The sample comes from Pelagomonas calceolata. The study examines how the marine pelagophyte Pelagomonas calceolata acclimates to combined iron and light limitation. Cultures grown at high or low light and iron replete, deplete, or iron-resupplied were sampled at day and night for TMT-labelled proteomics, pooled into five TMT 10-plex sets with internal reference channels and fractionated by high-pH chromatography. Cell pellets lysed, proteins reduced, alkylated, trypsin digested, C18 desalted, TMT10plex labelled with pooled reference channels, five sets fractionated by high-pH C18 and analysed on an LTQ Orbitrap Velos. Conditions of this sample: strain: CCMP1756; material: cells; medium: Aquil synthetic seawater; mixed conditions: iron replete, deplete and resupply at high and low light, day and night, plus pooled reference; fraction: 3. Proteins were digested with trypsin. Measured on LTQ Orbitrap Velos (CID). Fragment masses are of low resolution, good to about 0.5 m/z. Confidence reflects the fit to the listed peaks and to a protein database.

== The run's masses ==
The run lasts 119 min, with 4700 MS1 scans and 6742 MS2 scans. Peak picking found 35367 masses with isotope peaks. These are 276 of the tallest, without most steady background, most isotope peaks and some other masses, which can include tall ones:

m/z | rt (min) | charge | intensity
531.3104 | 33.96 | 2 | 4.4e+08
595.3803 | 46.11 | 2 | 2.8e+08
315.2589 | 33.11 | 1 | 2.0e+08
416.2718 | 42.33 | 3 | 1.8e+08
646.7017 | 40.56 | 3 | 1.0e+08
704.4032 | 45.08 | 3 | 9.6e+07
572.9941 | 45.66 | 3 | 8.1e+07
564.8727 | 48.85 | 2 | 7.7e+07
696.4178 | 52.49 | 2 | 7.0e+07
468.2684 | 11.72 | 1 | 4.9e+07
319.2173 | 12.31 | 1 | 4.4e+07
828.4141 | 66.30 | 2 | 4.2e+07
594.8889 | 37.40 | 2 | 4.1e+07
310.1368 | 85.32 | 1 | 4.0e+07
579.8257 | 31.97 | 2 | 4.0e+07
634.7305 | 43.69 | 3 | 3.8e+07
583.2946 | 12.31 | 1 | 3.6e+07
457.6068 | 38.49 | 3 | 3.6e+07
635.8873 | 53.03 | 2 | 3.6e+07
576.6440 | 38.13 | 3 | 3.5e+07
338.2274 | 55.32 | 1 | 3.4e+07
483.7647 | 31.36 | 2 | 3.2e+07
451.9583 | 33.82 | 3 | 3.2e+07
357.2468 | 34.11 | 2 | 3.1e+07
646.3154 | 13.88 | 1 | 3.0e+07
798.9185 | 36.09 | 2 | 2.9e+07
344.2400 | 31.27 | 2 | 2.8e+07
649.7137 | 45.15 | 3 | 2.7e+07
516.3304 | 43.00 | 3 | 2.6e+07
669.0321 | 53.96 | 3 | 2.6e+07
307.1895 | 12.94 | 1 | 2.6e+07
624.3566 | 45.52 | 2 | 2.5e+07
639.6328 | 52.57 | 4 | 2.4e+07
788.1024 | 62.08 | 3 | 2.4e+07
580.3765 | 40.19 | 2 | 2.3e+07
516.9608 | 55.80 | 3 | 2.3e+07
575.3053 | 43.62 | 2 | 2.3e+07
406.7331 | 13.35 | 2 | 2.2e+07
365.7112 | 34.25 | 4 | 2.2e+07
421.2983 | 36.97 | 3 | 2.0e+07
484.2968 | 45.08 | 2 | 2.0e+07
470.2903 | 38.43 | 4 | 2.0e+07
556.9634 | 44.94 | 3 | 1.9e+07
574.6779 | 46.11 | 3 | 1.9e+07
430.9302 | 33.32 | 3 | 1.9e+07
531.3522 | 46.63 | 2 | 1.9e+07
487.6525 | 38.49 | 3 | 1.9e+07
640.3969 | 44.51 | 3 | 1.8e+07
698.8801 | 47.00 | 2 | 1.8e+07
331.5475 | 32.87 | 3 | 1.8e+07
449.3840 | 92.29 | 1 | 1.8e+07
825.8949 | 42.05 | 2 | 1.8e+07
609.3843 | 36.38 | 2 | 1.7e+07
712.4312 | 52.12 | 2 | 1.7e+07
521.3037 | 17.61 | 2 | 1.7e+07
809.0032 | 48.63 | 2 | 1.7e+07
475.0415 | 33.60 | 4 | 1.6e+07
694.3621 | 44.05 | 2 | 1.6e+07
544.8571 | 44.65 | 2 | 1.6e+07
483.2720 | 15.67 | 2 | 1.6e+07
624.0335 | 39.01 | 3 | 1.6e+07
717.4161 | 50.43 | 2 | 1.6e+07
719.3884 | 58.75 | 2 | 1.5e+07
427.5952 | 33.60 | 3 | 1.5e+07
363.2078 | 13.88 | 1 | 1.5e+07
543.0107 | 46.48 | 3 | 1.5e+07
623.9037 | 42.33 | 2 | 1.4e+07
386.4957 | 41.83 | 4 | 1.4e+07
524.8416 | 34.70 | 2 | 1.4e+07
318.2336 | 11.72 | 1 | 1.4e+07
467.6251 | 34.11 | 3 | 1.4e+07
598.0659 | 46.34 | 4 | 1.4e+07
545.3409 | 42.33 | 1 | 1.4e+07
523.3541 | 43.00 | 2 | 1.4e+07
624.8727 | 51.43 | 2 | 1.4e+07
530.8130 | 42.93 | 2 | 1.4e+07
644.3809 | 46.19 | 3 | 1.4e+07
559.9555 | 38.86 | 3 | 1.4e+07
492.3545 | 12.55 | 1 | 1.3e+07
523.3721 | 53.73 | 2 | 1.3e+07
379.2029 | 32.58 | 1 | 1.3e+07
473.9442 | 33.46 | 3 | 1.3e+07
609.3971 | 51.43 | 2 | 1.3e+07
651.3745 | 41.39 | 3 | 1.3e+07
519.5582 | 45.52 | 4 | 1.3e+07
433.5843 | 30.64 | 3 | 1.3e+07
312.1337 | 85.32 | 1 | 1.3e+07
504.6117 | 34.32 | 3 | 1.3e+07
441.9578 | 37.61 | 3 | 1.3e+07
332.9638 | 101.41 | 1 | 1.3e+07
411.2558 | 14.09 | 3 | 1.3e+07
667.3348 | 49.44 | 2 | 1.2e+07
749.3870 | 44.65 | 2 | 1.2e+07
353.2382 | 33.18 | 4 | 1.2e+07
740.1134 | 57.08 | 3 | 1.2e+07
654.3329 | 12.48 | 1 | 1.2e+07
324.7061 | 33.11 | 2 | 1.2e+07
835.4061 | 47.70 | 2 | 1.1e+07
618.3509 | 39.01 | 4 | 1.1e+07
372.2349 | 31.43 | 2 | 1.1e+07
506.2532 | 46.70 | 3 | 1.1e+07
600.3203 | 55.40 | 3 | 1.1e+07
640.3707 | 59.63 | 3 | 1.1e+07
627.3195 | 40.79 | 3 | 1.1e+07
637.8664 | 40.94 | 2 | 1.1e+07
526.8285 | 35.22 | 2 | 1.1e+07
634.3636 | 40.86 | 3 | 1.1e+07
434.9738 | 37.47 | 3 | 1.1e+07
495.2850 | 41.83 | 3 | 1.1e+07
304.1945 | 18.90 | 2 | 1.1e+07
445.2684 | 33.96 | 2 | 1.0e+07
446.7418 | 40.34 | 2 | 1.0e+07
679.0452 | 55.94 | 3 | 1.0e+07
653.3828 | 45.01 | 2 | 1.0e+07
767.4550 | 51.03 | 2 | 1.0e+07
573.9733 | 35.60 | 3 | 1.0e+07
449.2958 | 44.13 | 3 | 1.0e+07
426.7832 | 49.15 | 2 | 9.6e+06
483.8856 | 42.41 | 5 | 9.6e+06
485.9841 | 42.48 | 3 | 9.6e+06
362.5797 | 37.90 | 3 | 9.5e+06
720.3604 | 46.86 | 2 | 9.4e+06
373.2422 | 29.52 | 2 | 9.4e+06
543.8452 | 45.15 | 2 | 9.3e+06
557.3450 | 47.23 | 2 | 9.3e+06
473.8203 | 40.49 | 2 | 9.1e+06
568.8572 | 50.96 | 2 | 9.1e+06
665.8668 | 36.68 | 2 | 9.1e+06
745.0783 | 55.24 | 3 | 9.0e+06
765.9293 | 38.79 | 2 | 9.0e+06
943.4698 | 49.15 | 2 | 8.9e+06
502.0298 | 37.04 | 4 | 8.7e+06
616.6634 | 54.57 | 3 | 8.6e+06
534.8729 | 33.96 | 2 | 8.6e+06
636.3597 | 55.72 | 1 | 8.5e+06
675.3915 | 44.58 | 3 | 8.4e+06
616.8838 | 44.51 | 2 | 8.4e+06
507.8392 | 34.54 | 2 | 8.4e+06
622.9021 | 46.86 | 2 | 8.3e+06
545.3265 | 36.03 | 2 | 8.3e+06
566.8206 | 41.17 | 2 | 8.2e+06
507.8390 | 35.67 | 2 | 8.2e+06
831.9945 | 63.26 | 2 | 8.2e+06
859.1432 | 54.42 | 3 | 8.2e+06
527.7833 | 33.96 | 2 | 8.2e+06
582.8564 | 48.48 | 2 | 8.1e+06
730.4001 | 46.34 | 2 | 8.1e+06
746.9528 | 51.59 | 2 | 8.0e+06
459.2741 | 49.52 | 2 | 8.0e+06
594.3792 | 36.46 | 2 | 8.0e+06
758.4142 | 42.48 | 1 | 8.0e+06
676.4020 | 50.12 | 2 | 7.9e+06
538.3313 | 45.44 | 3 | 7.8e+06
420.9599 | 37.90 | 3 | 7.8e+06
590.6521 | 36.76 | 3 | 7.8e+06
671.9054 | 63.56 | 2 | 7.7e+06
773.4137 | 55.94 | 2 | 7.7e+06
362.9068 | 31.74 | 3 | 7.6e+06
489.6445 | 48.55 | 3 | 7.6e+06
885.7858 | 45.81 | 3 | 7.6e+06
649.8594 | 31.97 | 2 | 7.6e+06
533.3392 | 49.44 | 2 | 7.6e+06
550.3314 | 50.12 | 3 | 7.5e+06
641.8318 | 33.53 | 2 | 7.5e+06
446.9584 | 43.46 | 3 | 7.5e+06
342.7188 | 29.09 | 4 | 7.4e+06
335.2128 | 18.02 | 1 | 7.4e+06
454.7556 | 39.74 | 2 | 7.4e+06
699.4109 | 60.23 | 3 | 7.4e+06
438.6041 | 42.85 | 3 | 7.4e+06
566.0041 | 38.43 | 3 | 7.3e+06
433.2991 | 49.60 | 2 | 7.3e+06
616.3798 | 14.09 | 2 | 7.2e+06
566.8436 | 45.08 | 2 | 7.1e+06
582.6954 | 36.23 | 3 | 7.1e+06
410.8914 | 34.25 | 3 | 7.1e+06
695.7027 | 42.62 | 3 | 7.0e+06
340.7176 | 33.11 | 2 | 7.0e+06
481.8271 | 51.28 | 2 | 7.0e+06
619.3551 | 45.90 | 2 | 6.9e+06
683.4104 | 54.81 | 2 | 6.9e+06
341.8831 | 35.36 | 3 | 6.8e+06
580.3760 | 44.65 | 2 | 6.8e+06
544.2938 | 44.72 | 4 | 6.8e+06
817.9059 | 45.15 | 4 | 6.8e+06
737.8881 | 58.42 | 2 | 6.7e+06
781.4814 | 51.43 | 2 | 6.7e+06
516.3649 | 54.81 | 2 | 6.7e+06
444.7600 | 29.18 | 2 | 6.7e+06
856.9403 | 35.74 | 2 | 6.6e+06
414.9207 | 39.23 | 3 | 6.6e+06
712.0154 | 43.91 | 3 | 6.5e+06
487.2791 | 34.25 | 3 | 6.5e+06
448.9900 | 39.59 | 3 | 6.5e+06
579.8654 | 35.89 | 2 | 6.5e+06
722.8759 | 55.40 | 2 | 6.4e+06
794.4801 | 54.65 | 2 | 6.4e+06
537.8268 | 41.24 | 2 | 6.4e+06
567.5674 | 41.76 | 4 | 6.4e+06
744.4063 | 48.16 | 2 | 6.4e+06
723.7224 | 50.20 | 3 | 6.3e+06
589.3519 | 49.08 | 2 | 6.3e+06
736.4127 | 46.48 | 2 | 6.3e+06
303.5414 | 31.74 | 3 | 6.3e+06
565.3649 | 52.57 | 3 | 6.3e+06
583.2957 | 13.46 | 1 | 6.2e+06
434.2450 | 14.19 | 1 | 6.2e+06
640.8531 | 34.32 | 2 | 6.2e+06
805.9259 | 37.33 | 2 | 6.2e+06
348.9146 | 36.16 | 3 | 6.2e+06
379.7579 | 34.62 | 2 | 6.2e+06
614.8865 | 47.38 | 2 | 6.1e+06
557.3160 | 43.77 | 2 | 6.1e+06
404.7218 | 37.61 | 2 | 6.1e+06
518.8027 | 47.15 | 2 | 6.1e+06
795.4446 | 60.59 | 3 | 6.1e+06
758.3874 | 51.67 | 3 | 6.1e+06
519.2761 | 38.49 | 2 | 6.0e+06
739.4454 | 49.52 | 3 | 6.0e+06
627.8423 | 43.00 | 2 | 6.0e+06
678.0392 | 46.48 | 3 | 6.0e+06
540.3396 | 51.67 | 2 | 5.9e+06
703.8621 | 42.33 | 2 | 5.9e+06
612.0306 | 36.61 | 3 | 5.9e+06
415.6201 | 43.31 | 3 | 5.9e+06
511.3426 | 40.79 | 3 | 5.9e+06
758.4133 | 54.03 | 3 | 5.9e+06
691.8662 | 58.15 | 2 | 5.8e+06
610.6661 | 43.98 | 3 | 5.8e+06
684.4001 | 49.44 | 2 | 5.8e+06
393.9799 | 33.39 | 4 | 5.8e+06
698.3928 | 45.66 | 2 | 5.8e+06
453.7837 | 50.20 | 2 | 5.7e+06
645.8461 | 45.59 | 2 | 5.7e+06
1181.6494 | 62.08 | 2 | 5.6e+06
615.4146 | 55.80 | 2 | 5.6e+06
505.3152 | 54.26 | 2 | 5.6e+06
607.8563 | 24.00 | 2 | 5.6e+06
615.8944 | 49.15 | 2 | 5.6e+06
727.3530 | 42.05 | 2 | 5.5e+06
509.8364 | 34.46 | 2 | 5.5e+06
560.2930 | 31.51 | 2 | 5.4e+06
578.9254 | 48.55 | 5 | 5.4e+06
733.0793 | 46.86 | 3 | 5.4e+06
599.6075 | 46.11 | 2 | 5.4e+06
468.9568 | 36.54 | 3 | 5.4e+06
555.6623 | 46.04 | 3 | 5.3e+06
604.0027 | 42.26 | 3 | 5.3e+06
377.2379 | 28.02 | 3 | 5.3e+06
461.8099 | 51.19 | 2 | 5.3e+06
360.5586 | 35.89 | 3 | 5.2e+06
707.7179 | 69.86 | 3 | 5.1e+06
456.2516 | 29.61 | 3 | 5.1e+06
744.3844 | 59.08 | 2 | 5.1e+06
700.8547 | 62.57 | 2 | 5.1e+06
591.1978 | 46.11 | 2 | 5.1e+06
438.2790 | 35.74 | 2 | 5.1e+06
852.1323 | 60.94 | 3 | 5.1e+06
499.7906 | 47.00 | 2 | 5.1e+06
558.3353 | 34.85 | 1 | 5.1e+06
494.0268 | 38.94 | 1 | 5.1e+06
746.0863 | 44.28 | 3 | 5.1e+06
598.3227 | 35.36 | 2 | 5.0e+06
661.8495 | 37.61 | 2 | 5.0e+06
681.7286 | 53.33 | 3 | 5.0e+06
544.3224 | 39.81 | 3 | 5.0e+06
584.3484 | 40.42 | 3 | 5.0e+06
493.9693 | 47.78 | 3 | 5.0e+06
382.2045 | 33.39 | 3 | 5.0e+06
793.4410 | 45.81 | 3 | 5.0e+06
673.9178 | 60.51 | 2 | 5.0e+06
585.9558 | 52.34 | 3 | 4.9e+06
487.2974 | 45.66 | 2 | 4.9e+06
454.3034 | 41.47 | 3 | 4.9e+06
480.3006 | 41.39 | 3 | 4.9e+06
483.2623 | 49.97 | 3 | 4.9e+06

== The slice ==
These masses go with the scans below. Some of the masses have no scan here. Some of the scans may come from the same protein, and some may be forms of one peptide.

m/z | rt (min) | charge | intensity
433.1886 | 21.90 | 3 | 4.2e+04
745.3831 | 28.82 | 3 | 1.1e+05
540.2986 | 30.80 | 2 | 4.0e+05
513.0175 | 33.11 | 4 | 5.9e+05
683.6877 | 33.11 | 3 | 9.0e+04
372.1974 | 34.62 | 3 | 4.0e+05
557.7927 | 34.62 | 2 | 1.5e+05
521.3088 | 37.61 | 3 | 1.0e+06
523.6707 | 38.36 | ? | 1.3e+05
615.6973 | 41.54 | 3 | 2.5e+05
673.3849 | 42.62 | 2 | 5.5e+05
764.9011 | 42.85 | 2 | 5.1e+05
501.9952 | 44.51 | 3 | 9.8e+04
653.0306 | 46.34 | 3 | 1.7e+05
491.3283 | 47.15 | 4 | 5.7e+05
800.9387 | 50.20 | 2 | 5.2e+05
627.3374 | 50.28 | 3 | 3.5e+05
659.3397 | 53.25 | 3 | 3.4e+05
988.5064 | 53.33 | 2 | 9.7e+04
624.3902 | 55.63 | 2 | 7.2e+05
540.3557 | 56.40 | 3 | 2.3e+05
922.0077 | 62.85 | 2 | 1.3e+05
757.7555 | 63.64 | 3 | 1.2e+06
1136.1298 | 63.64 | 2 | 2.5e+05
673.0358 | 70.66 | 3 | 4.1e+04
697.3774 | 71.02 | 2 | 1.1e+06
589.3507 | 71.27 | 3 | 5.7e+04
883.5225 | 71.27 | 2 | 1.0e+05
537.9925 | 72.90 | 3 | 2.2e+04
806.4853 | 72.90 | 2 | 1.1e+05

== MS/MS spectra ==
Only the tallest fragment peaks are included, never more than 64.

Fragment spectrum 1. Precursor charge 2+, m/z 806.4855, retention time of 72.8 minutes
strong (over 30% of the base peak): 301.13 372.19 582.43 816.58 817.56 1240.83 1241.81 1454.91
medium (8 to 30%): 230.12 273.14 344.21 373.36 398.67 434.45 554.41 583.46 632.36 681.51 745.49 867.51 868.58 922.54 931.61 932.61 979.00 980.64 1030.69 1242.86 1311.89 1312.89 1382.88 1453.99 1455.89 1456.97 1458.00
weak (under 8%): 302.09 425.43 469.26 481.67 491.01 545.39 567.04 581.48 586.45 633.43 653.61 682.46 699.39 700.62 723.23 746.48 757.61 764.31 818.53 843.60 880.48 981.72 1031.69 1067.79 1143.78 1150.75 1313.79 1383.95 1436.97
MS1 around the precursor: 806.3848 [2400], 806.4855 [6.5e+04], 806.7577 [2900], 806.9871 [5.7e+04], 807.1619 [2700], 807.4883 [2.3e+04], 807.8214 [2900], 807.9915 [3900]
Proposed sequence: (+229.16)-AAPLVDALSTIVGR
Certainty: confident, 99%
Competing matches: n/a
What each peak is:
* 273.14 = a1
* 301.13 = b1
* 344.21 = a2
* 372.19 = b2
* 373.36 = b2 M+1
* 469.26 = b3
* 545.39 = y5
* 554.41 = a4
* 582.43 = b4
* 583.46 = b4 M+1
* 632.36 = y6
* 633.43 = y6 M+1
* 653.61 = a5
* 681.51 = b5
* 682.46 = b5 M+1
* 745.49 = y7
* 746.48 = y7 M+1
* 816.58 = y8
* 817.56 = y8 M+1
* 867.51 = b7
* 868.58 = b7 M+1
* 931.61 = y9
* 932.61 = y9 M+1
* 980.64 = b8
* 981.72 = b8 M+1
* 1030.69 = y10
* 1031.69 = y10 M+1
* 1067.79 = b9
* 1143.78 = y11
* 1150.75 = b10-18
* 1240.83 = y12
* 1241.81 = y12 M+1
* 1311.89 = y13
* 1312.89 = y13 M+1

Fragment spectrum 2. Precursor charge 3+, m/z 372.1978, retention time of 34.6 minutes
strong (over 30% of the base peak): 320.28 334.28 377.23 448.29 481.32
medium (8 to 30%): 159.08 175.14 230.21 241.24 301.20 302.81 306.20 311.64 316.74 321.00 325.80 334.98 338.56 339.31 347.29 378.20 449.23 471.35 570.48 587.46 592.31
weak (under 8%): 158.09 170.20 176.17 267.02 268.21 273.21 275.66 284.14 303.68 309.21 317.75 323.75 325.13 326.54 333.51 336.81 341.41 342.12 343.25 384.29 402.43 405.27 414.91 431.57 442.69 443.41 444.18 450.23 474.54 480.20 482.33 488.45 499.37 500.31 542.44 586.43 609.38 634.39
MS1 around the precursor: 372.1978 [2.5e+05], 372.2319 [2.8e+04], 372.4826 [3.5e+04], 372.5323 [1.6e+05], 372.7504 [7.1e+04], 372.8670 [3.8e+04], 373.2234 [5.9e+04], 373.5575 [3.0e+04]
Proposed sequence: (+229.16)-HNWAAMR
Certainty: probable, 95%
Competing matches: n/a
What each peak is:
* 159.08 = imm. W
* 175.14 = y1
* 241.24 = b2^2+
* 306.20 = y2
* 334.28 = b3^2+
* 339.31 = a1
* 377.23 = y3
* 378.20 = y3 M+1
* 405.27 = b5^2+
* 448.29 = y4
* 449.23 = y4 M+1
* 481.32 = b2
* 482.33 = b2 M+1
* 634.39 = y5

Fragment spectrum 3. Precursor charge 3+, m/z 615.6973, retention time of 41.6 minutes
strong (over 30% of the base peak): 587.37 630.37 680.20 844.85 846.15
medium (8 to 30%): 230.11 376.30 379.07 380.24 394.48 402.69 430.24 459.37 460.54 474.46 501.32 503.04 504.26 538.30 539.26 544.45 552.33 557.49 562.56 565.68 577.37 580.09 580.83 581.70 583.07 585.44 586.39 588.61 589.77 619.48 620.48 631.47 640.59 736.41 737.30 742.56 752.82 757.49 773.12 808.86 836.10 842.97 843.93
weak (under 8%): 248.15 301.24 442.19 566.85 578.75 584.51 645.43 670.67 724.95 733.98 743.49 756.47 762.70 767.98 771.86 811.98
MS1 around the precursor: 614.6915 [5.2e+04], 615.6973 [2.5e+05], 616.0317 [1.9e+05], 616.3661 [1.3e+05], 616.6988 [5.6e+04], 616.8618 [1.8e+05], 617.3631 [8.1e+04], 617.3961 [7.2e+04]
Proposed sequence: (+229.16)-AK(+229.16)EC(+57.02)GVGVVIAQR
Certainty: confident, 99%
Competing matches: n/a
What each peak is:
* 301.24 = b1
* 394.48 = b3^2+
* 474.46 = b4^2+
* 503.04 = b5^2+
* 552.33 = b6^2+
* 580.83 = b7^2+
* 586.39 = y5
* 630.37 = b8^2+ or a2
* 680.20 = b9^2+
* 736.41 = b10^2+
* 742.56 = y7
* 743.49 = y7 M+1
* 771.86 = b11^2+
* 773.12 = y12^2+
* 836.10 = b12^2+

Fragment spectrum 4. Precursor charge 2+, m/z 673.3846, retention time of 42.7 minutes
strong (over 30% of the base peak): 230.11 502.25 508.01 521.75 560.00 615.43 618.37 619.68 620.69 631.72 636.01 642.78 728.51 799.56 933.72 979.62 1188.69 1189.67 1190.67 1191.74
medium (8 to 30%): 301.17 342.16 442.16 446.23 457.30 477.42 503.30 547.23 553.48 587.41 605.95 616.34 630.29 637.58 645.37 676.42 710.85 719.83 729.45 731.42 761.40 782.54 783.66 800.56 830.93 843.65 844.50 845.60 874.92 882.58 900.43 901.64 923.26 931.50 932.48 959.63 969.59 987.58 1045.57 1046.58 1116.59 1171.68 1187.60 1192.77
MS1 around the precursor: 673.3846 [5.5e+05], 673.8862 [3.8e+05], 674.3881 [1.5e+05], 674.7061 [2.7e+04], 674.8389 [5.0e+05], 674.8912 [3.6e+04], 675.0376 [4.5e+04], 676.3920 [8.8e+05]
Proposed sequence: (+229.16)-ASNLLATSPSR
Certainty: confident, 99%
Competing matches: n/a
What each peak is:
* 301.17 = b1
* 446.23 = y4
* 502.25 = b3
* 503.30 = b3 M+1
* 547.23 = y5
* 587.41 = a4
* 615.43 = b4
* 616.34 = b4 M+1
* 618.37 = y6
* 728.51 = b5
* 729.45 = b5 M+1
* 731.42 = y7
* 782.54 = b6-17
* 799.56 = b6
* 800.56 = b6 M+1
* 844.50 = y8
* 845.60 = y8 M+1
* 882.58 = b7-18
* 900.43 = b7
* 959.63 = a8
* 969.59 = b8-18
* 987.58 = b8
* 1045.57 = y10
* 1046.58 = y10 M+1
* 1171.68 = b10

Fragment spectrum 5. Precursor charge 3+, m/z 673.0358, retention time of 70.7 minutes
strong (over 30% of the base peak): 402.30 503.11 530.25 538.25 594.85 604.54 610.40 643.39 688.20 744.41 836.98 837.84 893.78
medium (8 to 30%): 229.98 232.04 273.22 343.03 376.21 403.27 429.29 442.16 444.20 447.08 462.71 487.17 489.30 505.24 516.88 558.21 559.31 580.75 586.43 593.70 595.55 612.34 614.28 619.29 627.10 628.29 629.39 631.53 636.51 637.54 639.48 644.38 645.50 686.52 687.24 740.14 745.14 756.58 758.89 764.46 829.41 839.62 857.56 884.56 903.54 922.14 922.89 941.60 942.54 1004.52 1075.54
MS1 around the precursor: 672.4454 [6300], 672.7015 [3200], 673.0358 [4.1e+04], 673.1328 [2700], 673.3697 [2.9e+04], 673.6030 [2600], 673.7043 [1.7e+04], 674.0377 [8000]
Proposed sequence: (+229.16)-SSPLADGFALDALQGIGR
Certainty: confident, 99%
Competing matches: n/a
What each peak is:
* 232.04 = y2
* 376.21 = a2
* 402.30 = y4
* 403.27 = y4 M+1
* 530.25 = y5
* 538.25 = b9^2+
* 580.75 = y11^2+
* 594.85 = b10^2+
* 614.28 = b4
* 643.39 = y6
* 644.38 = y6 M+1
* 688.20 = b12^2+
* 744.41 = b13^2+
* 758.89 = y15^2+
* 829.41 = y8
* 836.98 = b15^2+
* 857.56 = b7
* 884.56 = b16-18^2+
* 893.78 = b16^2+
* 922.14 = b17^2+
* 942.54 = y9
* 1004.52 = b8
* 1075.54 = b9

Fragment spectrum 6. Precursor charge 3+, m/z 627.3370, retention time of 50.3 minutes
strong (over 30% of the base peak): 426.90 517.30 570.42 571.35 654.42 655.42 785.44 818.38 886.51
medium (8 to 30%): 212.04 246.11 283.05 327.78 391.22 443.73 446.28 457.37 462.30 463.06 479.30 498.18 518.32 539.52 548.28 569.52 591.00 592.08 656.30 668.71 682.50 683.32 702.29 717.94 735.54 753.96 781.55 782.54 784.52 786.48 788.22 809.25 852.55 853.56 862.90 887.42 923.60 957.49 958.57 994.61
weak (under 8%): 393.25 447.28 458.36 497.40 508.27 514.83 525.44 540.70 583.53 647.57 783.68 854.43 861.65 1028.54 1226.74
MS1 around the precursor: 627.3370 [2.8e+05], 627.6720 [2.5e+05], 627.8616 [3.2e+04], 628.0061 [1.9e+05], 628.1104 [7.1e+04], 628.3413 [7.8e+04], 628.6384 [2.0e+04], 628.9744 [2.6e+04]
Proposed sequence: (+229.16)-NLLPNAAATMHAAEAR
Certainty: confident, 99%
Competing matches: n/a
What each peak is:
* 246.11 = y2
* 327.78 = y6^2+
* 393.25 = y7^2+
* 426.90 = b6^2+
* 443.73 = y8^2+
* 446.28 = y4
* 447.28 = y4 M+1
* 457.37 = b2
* 479.30 = y9^2+
* 498.18 = b8^2+
* 514.83 = y10^2+
* 517.30 = y5
* 518.32 = y5 M+1
* 539.52 = b9-18^2+
* 548.28 = b9^2+
* 570.42 = b3
* 571.35 = b3 M+1
* 654.42 = y6
* 655.42 = y6 M+1
* 682.50 = b11^2+
* 717.94 = b12^2+
* 781.55 = b5
* 782.54 = b5 M+1
* 785.44 = y7
* 786.48 = y7 M+1
* 818.38 = b14^2+
* 852.55 = b6
* 886.51 = y8
* 887.42 = y8 M+1
* 923.60 = b7
* 957.49 = y9
* 958.57 = y9 M+1
* 994.61 = b8
* 1028.54 = y10
* 1226.74 = b10

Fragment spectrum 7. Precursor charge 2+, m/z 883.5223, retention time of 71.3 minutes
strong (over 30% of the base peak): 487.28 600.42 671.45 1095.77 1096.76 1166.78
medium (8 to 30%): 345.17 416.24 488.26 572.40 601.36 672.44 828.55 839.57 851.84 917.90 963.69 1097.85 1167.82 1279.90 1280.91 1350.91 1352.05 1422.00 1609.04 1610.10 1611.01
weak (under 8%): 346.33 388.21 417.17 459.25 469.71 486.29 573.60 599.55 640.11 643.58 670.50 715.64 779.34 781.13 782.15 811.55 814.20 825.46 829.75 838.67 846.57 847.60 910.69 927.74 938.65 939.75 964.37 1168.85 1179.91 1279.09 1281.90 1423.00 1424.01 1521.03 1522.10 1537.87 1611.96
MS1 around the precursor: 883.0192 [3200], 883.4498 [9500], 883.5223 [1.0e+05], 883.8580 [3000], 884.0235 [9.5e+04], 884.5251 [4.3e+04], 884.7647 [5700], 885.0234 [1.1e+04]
Proposed sequence: (+229.16)-DAALAPAVLQVLEAR
Certainty: confident, 99%
Competing matches: n/a
What each peak is:
* 345.17 = b1
* 388.21 = a2
* 416.24 = b2
* 417.17 = b2 M+1
* 459.25 = a3
* 487.28 = b3
* 572.40 = a4
* 600.42 = b4
* 601.36 = b4 M+1
* 643.58 = a5
* 671.45 = b5
* 672.44 = b5 M+1
* 715.64 = y6
* 828.55 = y7
* 839.57 = b7
* 927.74 = y8
* 938.65 = b8
* 939.75 = b8 M+1
* 1095.77 = y10
* 1096.76 = y10 M+1
* 1166.78 = y11
* 1167.82 = y11 M+1
* 1179.91 = b10
* 1279.90 = y12
* 1280.91 = y12 M+1
* 1350.91 = y13
* 1352.05 = y13 M+1
* 1422.00 = y14
* 1423.00 = y14 M+1
* 1521.03 = b13
* 1522.10 = b13 M+1

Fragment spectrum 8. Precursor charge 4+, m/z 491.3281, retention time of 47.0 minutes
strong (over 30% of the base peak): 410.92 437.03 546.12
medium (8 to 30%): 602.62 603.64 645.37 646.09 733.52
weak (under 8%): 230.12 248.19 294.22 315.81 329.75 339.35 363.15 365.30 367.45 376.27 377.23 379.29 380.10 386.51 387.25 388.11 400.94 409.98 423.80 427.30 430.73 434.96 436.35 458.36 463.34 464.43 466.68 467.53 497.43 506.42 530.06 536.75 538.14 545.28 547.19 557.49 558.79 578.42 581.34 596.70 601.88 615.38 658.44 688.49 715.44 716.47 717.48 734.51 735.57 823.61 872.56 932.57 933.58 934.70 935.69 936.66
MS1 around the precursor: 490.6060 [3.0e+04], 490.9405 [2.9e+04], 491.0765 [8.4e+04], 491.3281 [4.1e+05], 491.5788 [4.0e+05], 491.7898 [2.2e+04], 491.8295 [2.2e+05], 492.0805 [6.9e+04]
Proposed sequence: (+229.16)-K(+229.16)AVDPFLK(+229.16)K(+229.16)
Certainty: confident, 99%
Competing matches: n/a
What each peak is:
* 329.75 = b2^2+
* 367.45 = y2^2+
* 376.27 = y1
* 379.29 = b3^2+
* 437.03 = b4^2+
* 546.12 = y5^2+
* 658.44 = b2
* 715.44 = y2-18
* 716.47 = y2-18 M+1
* 733.52 = y2
* 734.51 = y2 M+1
* 872.56 = b4

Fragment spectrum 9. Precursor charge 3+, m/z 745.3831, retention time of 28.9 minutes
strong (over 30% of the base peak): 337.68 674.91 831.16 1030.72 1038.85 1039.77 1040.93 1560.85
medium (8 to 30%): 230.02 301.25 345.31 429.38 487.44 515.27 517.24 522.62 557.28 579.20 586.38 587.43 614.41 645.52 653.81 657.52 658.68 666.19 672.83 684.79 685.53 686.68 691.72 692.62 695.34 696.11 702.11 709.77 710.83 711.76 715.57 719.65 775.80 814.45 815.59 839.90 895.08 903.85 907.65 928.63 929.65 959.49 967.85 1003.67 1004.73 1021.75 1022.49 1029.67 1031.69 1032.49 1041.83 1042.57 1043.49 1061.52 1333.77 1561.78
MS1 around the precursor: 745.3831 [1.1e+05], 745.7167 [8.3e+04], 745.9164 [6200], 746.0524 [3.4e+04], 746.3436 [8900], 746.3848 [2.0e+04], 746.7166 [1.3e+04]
Proposed sequence: (+229.16)-AQQQENNMNGTDAAK(+229.16)R
Certainty: confident, 99%
Competing matches: n/a
What each peak is:
* 301.25 = b1
* 337.68 = y4^2+
* 429.38 = b2
* 557.28 = b3
* 587.43 = b8^2+
* 653.81 = y10^2+
* 657.52 = y4-17 or a4
* 672.83 = b10^2+
* 674.91 = y4
* 685.53 = b4
* 686.68 = b4 M+1
* 702.11 = y11-18^2+
* 710.83 = y11^2+
* 775.80 = y12^2+
* 814.45 = b5
* 815.59 = b5 M+1
* 839.90 = y13^2+
* 903.85 = y14^2+
* 928.63 = b6
* 929.65 = b6 M+1
* 967.85 = y15^2+
* 1021.75 = b15-18^2+
* 1030.72 = b15^2+
* 1042.57 = b7
* 1061.52 = y8
* 1560.85 = b12
* 1561.78 = b12 M+1

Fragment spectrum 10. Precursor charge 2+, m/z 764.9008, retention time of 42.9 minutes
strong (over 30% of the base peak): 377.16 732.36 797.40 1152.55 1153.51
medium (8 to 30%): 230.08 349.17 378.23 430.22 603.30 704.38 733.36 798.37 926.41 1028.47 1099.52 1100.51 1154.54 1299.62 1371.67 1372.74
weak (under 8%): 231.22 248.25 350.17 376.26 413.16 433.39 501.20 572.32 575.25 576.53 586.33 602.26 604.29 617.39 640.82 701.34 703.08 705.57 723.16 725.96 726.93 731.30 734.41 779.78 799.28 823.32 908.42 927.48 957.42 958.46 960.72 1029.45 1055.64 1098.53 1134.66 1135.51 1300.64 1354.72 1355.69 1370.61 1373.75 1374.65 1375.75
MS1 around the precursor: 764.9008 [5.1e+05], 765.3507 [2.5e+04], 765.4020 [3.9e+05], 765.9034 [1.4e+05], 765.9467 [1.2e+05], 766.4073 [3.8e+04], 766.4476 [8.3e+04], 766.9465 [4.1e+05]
Proposed sequence: (+229.16)-FPEEPQAAPASR
Certainty: confident, 99%
Competing matches: n/a
What each peak is:
* 349.17 = a1
* 377.16 = b1
* 378.23 = b1 M+1
* 413.16 = y4-17
* 430.22 = y4
* 501.20 = y5
* 572.32 = y6
* 575.25 = a3
* 586.33 = b3-17
* 603.30 = b3
* 604.29 = b3 M+1
* 704.38 = a4
* 732.36 = b4
* 733.36 = b4 M+1
* 797.40 = y8
* 798.37 = y8 M+1
* 908.42 = y9-18
* 926.41 = y9
* 927.48 = y9 M+1
* 957.42 = b6
* 958.46 = b6 M+1
* 1028.47 = b7
* 1029.45 = b7 M+1
* 1099.52 = b8
* 1100.51 = b8 M+1
* 1134.66 = y11-18
* 1152.55 = y11
* 1153.51 = y11 M+1
* 1354.72 = b11
* 1355.69 = b11 M+1

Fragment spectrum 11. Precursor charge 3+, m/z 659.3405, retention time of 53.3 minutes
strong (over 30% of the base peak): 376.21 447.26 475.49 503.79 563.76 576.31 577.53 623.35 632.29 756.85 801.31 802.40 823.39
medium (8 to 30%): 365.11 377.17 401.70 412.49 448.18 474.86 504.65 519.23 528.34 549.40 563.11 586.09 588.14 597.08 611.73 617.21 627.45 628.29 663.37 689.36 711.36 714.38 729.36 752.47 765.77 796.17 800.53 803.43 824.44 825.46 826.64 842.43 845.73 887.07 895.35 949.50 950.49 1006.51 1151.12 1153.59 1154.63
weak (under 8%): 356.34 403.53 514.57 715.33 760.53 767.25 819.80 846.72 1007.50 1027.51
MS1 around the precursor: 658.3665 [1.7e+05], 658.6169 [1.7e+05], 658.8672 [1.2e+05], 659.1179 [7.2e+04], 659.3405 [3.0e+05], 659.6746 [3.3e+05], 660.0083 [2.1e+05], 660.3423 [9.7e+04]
Proposed sequence: (+229.16)-AAM(+15.99)IGIM(+15.99)GFC(+57.02)SEAK(+229.16)
Certainty: confident, 99%
Competing matches: n/a
What each peak is:
* 376.21 = y1
* 377.17 = y1 M+1
* 447.26 = y2
* 448.18 = y2 M+1
* 475.49 = b7^2+
* 503.79 = b8^2+
* 514.57 = y7^2+
* 519.23 = b3
* 576.31 = y3
* 577.53 = b9^2+
* 632.29 = b4
* 663.37 = y4
* 689.36 = b5
* 729.36 = y11^2+
* 765.77 = b12^2+
* 801.31 = b13^2+
* 802.40 = b6
* 803.43 = b6 M+1
* 823.39 = y5
* 824.44 = y5 M+1
* 949.50 = b7
* 950.49 = b7 M+1
* 1006.51 = b8
* 1007.50 = b8 M+1
* 1027.51 = y7
* 1153.59 = b9
* 1154.63 = b9 M+1

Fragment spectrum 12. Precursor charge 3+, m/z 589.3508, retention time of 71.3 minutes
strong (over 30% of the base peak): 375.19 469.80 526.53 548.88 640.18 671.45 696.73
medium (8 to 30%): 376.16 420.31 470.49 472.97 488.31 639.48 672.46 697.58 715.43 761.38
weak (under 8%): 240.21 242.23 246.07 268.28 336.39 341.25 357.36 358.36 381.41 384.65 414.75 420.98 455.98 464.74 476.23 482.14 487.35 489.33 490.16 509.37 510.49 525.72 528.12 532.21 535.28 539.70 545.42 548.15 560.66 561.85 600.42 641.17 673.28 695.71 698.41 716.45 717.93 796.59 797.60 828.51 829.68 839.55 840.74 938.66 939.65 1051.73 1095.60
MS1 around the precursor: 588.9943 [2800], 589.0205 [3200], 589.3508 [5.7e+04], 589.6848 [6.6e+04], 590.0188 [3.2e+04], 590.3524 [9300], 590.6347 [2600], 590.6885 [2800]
The same neutral mass as scan 7, in a different charge state and at about the same time. Shared peaks include that scan's b3, b4, b5, b7, b8, y6, y7 and y10.
Proposed sequence: (+229.16)-DAALAPAVLQVLEAR
Certainty: confident, 99%
Competing matches: n/a
What each peak is:
* 375.19 = y3
* 376.16 = y3 M+1
* 414.75 = y7^2+
* 420.31 = b7^2+
* 469.80 = b8^2+
* 487.35 = b3
* 488.31 = y4
* 489.33 = y4 M+1
* 526.53 = b9^2+
* 600.42 = b4
* 640.18 = b11^2+ or y12^2+
* 671.45 = b5
* 672.46 = b5 M+1
* 696.73 = b12^2+
* 715.43 = y6
* 716.45 = y6 M+1
* 761.38 = b13^2+
* 796.59 = b14^2+
* 828.51 = y7
* 829.68 = y7 M+1
* 839.55 = b7
* 938.66 = b8
* 939.65 = b8 M+1
* 1051.73 = b9
* 1095.60 = y10

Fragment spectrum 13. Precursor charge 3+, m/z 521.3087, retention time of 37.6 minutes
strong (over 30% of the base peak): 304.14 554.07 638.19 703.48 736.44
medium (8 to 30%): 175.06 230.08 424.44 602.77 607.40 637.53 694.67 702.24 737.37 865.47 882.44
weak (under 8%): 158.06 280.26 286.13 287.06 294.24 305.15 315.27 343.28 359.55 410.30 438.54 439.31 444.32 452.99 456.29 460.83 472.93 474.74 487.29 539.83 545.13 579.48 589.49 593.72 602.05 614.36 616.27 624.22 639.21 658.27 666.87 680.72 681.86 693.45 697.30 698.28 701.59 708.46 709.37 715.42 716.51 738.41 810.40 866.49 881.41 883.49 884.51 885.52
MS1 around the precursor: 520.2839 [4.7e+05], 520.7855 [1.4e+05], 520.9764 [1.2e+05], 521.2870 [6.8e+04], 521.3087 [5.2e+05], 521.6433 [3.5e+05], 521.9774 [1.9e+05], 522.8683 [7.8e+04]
Proposed sequence: (+229.16)-K(+229.16)METSAPALR
Certainty: confident, 99%
Competing matches: n/a
What each peak is:
* 175.06 = y1
* 424.44 = b3^2+
* 456.29 = y4
* 554.07 = b6^2+
* 602.77 = b7^2+
* 614.36 = y6
* 638.19 = b8^2+
* 694.67 = b9^2+
* 715.42 = y7
* 716.51 = y7 M+1

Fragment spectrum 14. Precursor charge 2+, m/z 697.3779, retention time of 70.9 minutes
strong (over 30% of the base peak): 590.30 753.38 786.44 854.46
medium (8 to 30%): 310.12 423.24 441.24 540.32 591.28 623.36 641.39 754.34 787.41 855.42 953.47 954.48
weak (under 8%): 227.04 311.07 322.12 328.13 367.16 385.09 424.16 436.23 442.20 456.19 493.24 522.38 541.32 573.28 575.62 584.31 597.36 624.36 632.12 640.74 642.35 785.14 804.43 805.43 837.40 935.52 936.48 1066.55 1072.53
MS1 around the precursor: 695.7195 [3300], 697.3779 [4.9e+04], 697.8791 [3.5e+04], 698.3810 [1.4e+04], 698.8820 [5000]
Proposed sequence: (+42.01)-ALTLVTYPGNFR
Certainty: confident, 99%
Competing matches: n/a
What each peak is:
* 310.12 = b3-18
* 322.12 = y2
* 328.13 = b3
* 423.24 = b4-18
* 424.16 = b4-18 M+1
* 436.23 = y3
* 441.24 = b4
* 442.20 = b4 M+1
* 493.24 = y4
* 540.32 = b5
* 541.32 = b5 M+1
* 584.31 = y10^2+
* 590.30 = y5
* 591.28 = y5 M+1
* 623.36 = b6-18
* 641.39 = b6
* 642.35 = b6 M+1
* 753.38 = y6
* 754.34 = y6 M+1
* 786.44 = b7-18
* 787.41 = b7-18 M+1
* 804.43 = b7
* 805.43 = b7 M+1
* 854.46 = y7
* 855.42 = y7 M+1
* 935.52 = y8-18
* 953.47 = y8
* 954.48 = y8 M+1
* 1066.55 = y9
* 1072.53 = b10

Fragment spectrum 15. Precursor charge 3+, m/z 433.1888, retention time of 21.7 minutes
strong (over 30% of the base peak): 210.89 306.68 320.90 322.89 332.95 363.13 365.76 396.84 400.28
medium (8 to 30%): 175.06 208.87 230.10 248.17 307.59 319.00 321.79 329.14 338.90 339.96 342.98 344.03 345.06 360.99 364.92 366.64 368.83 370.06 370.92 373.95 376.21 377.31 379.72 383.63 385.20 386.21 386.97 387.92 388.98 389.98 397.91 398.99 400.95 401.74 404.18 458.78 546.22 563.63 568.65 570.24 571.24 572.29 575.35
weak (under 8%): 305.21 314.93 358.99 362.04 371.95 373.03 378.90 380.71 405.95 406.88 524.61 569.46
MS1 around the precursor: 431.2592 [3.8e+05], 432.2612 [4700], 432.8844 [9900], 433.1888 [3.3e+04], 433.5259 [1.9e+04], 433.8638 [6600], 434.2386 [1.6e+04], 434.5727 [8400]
Proposed sequence: not identified

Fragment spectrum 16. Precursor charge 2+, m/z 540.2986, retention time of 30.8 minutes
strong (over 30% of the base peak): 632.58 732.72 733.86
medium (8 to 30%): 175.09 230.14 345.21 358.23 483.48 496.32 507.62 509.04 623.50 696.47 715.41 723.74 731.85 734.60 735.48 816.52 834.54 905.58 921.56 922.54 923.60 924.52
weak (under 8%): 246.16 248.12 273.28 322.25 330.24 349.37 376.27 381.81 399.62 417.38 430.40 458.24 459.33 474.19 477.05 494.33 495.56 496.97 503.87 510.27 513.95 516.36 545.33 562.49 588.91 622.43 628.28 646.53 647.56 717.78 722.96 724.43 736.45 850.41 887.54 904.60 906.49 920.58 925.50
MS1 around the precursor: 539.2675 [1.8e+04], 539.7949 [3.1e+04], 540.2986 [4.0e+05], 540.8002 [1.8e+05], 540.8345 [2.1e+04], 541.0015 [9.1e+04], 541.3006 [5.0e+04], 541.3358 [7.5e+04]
Proposed sequence: (+229.16)-DLSTSTAR
Certainty: confident, 99%
Competing matches: n/a
What each peak is:
* 175.09 = y1
* 246.16 = y2
* 330.24 = y3-17
* 345.21 = b1
* 417.38 = y4-17
* 430.40 = a2
* 545.33 = b3
* 622.43 = y6
* 646.53 = b4
* 715.41 = b5-18
* 735.48 = y7
* 736.45 = y7 M+1
* 816.52 = b6-18
* 834.54 = b6
* 887.54 = b7-18
* 905.58 = b7
* 906.49 = b7 M+1

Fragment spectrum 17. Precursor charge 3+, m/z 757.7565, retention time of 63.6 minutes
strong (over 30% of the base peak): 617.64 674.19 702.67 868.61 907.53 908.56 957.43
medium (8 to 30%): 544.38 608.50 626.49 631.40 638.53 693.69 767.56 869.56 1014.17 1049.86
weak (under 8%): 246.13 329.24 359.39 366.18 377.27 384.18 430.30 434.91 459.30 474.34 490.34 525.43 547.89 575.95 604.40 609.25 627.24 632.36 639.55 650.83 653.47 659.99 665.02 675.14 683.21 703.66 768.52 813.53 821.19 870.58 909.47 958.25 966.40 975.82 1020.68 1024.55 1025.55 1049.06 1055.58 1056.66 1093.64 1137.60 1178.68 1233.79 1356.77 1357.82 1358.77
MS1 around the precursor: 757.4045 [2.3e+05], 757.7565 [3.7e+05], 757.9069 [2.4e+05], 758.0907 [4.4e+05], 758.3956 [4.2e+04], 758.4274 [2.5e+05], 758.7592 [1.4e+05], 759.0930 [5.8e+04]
Proposed sequence: (+229.16)-VPVLETPQGTIFESNAIAR
Certainty: confident, 99%
Competing matches: n/a
What each peak is:
* 246.13 = y2
* 329.24 = b1
* 359.39 = y3
* 430.30 = y4
* 525.43 = b3
* 544.38 = y5
* 575.95 = b9^2+
* 617.64 = b10-18^2+
* 626.49 = b10^2+
* 631.40 = y6
* 632.36 = y6 M+1
* 638.53 = b4
* 639.55 = b4 M+1
* 674.19 = b11-18^2+
* 693.69 = y13-18^2+
* 702.67 = y13^2+
* 767.56 = b5
* 768.52 = b5 M+1
* 821.19 = b13^2+
* 868.61 = b6
* 869.56 = b6 M+1
* 907.53 = y8
* 908.56 = y8 M+1
* 957.43 = b16^2+
* 1020.68 = y9
* 1093.64 = b8
* 1178.68 = y11
* 1233.79 = b10-18

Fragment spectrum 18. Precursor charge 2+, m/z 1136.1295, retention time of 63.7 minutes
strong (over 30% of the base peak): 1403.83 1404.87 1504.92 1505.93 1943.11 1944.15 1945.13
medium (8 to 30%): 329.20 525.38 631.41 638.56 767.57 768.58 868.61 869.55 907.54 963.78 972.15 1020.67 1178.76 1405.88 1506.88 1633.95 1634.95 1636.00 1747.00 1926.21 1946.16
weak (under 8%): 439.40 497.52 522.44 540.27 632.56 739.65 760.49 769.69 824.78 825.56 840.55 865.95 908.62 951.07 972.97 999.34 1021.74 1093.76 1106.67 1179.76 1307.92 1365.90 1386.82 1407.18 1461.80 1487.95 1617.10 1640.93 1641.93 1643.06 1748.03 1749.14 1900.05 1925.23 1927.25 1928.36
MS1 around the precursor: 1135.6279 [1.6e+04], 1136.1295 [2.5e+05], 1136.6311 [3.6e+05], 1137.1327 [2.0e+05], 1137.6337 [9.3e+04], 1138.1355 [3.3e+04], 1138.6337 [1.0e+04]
The same neutral mass as scan 17, in a different charge state and at about the same time. Recurring here: scan 17's b4, b5, b6, b8, y6, y8, y9 and y11.
Proposed sequence: (+229.16)-VPVLETPQGTIFESNAIAR
Certainty: confident, 99%
Competing matches: n/a
What each peak is:
* 329.20 = b1
* 497.52 = a3
* 525.38 = b3
* 631.41 = y6
* 632.56 = y6 M+1
* 638.56 = b4
* 739.65 = a5
* 760.49 = y7
* 767.57 = b5
* 768.58 = b5 M+1
* 840.55 = a6
* 868.61 = b6
* 869.55 = b6 M+1
* 907.54 = y8
* 908.62 = y8 M+1
* 972.15 = y18^2+
* 1020.67 = y9
* 1021.74 = y9 M+1
* 1093.76 = b8
* 1178.76 = y11
* 1179.76 = y11 M+1
* 1386.82 = y13-17
* 1403.83 = y13
* 1404.87 = y13 M+1
* 1487.95 = y14-17
* 1504.92 = y14
* 1505.93 = y14 M+1
* 1633.95 = y15
* 1634.95 = y15 M+1
* 1640.93 = b13
* 1747.00 = y16
* 1748.03 = y16 M+1
* 1925.23 = y18-18
* 1943.11 = y18
* 1944.15 = y18 M+1

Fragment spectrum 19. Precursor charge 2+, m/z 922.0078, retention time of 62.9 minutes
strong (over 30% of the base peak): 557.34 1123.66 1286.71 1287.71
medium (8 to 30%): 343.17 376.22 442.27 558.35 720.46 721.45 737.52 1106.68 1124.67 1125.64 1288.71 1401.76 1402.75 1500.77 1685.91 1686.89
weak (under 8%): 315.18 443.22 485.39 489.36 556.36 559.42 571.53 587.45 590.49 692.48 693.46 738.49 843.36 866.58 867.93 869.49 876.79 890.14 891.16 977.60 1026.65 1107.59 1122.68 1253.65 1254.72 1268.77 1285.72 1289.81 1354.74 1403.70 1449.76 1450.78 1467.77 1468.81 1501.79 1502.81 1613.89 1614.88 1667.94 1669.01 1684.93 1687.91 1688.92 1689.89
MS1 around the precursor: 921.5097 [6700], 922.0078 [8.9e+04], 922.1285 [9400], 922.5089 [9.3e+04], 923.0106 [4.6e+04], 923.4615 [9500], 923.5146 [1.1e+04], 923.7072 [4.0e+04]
Proposed sequence: (+229.16)-LVDYPC(+57.02)EFTIK(+229.16)
Certainty: confident, 99%
Competing matches: n/a
What each peak is:
* 343.17 = b1
* 376.22 = y1
* 442.27 = b2
* 443.22 = b2 M+1
* 489.36 = y2
* 557.34 = b3
* 558.35 = b3 M+1
* 590.49 = y3
* 692.48 = a4
* 720.46 = b4
* 721.45 = b4 M+1
* 737.52 = y4
* 738.49 = y4 M+1
* 866.58 = y5
* 977.60 = b6
* 1026.65 = y6
* 1106.68 = b7
* 1107.59 = b7 M+1
* 1123.66 = y7
* 1124.67 = y7 M+1
* 1253.65 = b8
* 1254.72 = b8 M+1
* 1268.77 = y8-18
* 1286.71 = y8
* 1287.71 = y8 M+1
* 1354.74 = b9
* 1401.76 = y9
* 1402.75 = y9 M+1
* 1449.76 = b10-18
* 1450.78 = b10-17
* 1467.77 = b10
* 1468.81 = b10 M+1
* 1500.77 = y10
* 1501.79 = y10 M+1

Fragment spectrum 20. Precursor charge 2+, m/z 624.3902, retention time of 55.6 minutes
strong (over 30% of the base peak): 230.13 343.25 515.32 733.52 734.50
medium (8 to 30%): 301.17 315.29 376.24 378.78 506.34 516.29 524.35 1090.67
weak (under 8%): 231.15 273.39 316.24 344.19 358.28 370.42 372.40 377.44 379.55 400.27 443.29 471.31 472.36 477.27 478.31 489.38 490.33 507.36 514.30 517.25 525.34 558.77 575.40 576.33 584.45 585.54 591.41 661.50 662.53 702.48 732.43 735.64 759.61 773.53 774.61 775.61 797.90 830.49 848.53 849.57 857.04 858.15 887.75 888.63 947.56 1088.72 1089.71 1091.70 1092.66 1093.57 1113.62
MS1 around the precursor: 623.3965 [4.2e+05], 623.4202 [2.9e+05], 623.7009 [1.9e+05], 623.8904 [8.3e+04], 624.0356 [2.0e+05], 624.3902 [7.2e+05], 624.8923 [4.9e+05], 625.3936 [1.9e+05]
Proposed sequence: (+229.16)-AVDPFLK(+229.16)
Certainty: probable, 95%
Competing matches: n/a
What each peak is:
* 301.17 = b1
* 358.28 = y1-18
* 372.40 = a2
* 376.24 = y1
* 400.27 = b2
* 489.38 = y2
* 515.32 = b3
* 516.29 = b3 M+1
* 733.52 = y4
* 734.50 = y4 M+1
* 830.49 = y5-18
* 848.53 = y5
* 947.56 = y6

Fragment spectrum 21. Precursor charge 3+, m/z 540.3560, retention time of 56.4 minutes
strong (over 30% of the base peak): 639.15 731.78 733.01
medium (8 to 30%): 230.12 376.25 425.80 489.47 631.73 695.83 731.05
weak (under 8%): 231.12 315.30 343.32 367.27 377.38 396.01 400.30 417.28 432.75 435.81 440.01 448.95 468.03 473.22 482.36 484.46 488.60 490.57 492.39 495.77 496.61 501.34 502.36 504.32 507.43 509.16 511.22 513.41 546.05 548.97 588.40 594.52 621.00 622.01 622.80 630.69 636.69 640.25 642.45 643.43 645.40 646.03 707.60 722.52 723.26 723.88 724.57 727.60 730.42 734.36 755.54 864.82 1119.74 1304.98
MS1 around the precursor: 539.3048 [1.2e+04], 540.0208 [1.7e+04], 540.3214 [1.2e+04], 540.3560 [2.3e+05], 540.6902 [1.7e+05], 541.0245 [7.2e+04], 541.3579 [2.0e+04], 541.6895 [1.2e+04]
Proposed sequence: (+229.16)-IGELIMK(+229.16)K(+229.16)
Certainty: confident, 99%
Competing matches: n/a
What each peak is:
* 315.30 = a1
* 343.32 = b1
* 376.25 = y1
* 377.38 = y1 M+1
* 400.30 = b2
* 489.47 = y4^2+
* 501.34 = a3
* 546.05 = y5^2+
* 639.15 = y7^2+
* 642.45 = b4
* 755.54 = b5

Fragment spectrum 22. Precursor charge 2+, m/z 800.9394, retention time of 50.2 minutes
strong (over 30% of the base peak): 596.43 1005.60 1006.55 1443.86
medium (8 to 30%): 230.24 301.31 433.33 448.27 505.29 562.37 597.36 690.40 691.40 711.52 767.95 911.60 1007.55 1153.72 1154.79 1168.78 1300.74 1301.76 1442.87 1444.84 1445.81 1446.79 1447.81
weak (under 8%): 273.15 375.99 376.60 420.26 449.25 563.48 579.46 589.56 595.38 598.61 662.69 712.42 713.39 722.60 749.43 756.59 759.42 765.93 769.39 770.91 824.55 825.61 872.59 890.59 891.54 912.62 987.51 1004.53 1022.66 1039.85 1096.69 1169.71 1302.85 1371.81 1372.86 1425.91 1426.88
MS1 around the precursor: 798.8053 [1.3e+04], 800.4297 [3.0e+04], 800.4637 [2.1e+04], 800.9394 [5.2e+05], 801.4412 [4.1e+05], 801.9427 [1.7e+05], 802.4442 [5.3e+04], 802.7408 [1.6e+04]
Proposed sequence: (+229.16)-AFGGQSLDYGK(+229.16)
Certainty: confident, 99%
Competing matches: n/a
What each peak is:
* 301.31 = b1
* 420.26 = a2
* 433.33 = y2
* 448.27 = b2
* 449.25 = b2 M+1
* 505.29 = b3
* 562.37 = b4
* 563.48 = b4 M+1
* 579.46 = y3-17
* 596.43 = y3
* 597.36 = y3 M+1
* 690.40 = b5
* 691.40 = b5 M+1
* 711.52 = y4
* 712.42 = y4 M+1
* 749.43 = a6
* 759.42 = b6-18
* 824.55 = y5
* 825.61 = y5 M+1
* 872.59 = b7-18
* 890.59 = b7
* 911.60 = y6
* 912.62 = y6 M+1
* 987.51 = b8-18
* 1005.60 = b8
* 1006.55 = b8 M+1
* 1022.66 = y7-17
* 1096.69 = y8
* 1153.72 = y9
* 1154.79 = y9 M+1
* 1168.78 = b9
* 1169.71 = b9 M+1
* 1300.74 = y10

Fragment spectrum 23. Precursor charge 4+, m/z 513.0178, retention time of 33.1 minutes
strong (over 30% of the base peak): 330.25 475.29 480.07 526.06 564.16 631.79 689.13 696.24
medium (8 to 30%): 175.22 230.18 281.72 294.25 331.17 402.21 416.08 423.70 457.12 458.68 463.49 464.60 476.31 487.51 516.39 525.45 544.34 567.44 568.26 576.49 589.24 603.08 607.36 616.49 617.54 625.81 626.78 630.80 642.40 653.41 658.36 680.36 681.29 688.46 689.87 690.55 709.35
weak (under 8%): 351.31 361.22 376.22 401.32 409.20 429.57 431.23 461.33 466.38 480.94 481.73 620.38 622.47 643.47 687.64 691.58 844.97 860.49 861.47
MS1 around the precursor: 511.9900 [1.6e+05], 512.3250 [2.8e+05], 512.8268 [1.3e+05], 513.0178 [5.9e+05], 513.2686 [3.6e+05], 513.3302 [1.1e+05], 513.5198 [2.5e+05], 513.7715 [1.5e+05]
Proposed sequence: (+229.16)-GRTDGEADAK(+229.16)DNWR
Certainty: confident, 99%
Competing matches: n/a
What each peak is:
* 175.22 = y1
* 330.25 = b4^2+
* 361.22 = y2
* 475.29 = y3
* 476.31 = y3 M+1
* 487.51 = b10^3+
* 516.39 = b8^2+ or a3
* 526.06 = b11^3+
* 544.34 = b3
* 567.44 = y7^2+
* 603.08 = y8^2+
* 642.40 = b4-17
* 696.24 = y10^2+
* 844.97 = b12^2+

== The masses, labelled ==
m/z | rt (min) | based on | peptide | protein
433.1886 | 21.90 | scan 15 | not assigned | -
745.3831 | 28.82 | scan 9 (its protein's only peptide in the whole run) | (+229.16)-AQQQENNMNGTDAAK(+229.16)R | Uncharacterized protein (A0A7S4E8M5) (rests on one peptide)
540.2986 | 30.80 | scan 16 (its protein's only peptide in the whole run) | (+229.16)-DLSTSTAR | Tyrosine specific protein phosphatases domain-containing protein (A0A8J2WZ91) (rests on one peptide)
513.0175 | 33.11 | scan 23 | (+229.16)-GRTDGEADAK(+229.16)DNWR | Eukaryotic translation initiation factor 3 subunit A (A0A7S3ZQV0)
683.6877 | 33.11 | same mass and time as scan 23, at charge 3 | (+229.16)-GRTDGEADAK(+229.16)DNWR | Eukaryotic translation initiation factor 3 subunit A (A0A7S3ZQV0)
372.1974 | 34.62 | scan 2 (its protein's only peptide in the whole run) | (+229.16)-HNWAAMR | Thioredoxin reductase (A0A8J2SGI3) (rests on one peptide)
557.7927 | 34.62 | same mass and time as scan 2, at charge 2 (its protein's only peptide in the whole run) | (+229.16)-HNWAAMR | Thioredoxin reductase (A0A8J2SGI3) (rests on one peptide)
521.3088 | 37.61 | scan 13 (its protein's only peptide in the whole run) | (+229.16)-K(+229.16)METSAPALR | UDP-glucose 4-epimerase (A0A7S3ZZ41) (rests on one peptide)
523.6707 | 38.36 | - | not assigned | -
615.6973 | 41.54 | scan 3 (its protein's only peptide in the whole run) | (+229.16)-AK(+229.16)EC(+57.02)GVGVVIAQR | Malate dehydrogenase (A0A8J2WZ72) (rests on one peptide)
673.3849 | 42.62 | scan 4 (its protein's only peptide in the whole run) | (+229.16)-ASNLLATSPSR | 5'-nucleotidase (A0A7S4EBN3) (rests on one peptide)
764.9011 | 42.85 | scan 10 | (+229.16)-FPEEPQAAPASR | Eukaryotic translation initiation factor 3 subunit A (A0A7S3ZQV0)
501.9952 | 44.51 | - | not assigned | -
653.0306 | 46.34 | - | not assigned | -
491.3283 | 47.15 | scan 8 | (+229.16)-K(+229.16)AVDPFLK(+229.16)K(+229.16) | 40S ribosomal protein S3a (A0A7S4E908)
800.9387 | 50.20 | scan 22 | (+229.16)-AFGGQSLDYGK(+229.16) | succinate dehydrogenase (A0A7S3ZYC3)
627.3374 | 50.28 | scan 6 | (+229.16)-NLLPNAAATMHAAEAR | succinate dehydrogenase (A0A7S3ZYC3)
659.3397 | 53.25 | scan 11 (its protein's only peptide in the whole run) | (+229.16)-AAM(+15.99)IGIM(+15.99)GFC(+57.02)SEAK(+229.16) | Plastid light harvesting protein (A0A8J2SXA1) (rests on one peptide)
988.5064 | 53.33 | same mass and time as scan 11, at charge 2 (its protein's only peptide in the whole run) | (+229.16)-AAM(+15.99)IGIM(+15.99)GFC(+57.02)SEAK(+229.16) | Plastid light harvesting protein (A0A8J2SXA1) (rests on one peptide)
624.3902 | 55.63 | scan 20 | (+229.16)-AVDPFLK(+229.16) | 40S ribosomal protein S3a (A0A7S4E908)
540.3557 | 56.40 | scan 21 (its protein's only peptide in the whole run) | (+229.16)-IGELIMK(+229.16)K(+229.16) | Prefoldin subunit 6 (A0A8J2SZE8) (rests on one peptide)
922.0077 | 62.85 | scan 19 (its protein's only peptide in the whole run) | (+229.16)-LVDYPC(+57.02)EFTIK(+229.16) | Uncharacterized protein (A0A7S4EAN8) (rests on one peptide)
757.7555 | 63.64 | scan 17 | (+229.16)-VPVLETPQGTIFESNAIAR | Elongation factor 1-gamma (A0A8J2WRT9)
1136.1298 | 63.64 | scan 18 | (+229.16)-VPVLETPQGTIFESNAIAR | Elongation factor 1-gamma (A0A8J2WRT9)
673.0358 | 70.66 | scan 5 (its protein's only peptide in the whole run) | (+229.16)-SSPLADGFALDALQGIGR | Alcohol dehydrogenase iron-type/glycerol dehydrogenase GldA domain-containing protein (A0A7S4EE19) (rests on one peptide)
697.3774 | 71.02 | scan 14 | (+42.01)-ALTLVTYPGNFR | Elongation factor 1-gamma (A0A8J2WRT9)
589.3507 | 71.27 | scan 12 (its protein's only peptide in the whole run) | (+229.16)-DAALAPAVLQVLEAR | DCD domain-containing protein (A0A8J2X0E1) (rests on one peptide)
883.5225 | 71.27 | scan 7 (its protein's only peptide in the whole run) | (+229.16)-DAALAPAVLQVLEAR | DCD domain-containing protein (A0A8J2X0E1) (rests on one peptide)
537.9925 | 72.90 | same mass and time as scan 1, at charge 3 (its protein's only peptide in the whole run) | (+229.16)-AAPLVDALSTIVGR | Succinate-semialdehyde dehydrogenase, mitochondrial (A0A7S3ZQL4) (rests on one peptide)
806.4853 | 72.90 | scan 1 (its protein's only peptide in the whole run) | (+229.16)-AAPLVDALSTIVGR | Succinate-semialdehyde dehydrogenase, mitochondrial (A0A7S3ZQL4) (rests on one peptide)

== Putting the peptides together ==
- Scans 6 and 22: 2 peptides of succinate dehydrogenase (PCAL00307_LOCUS13414, A0A7S3ZYC3). These scans cover residues 170-180 and 576-591 of its 653 residues.
- Scans 8 and 20: 2 peptides of 40S ribosomal protein S3a (PCAL00307_LOCUS13193, A0A7S4E908). These scans cover residues 45-53 of its 293 residues.
- Scans 10 and 23: 2 peptides of Eukaryotic translation initiation factor 3 subunit A (PCAL00307_LOCUS6359, A0A7S3ZQV0). These scans cover residues 519-530 and 1085-1098 of its 1103 residues.
- Scans 14, 17 and 18: 2 peptides of Elongation factor 1-gamma (PECAL_1P24900, A0A8J2WRT9). These scans cover residues 2-13 and 47-65 of its 413 residues.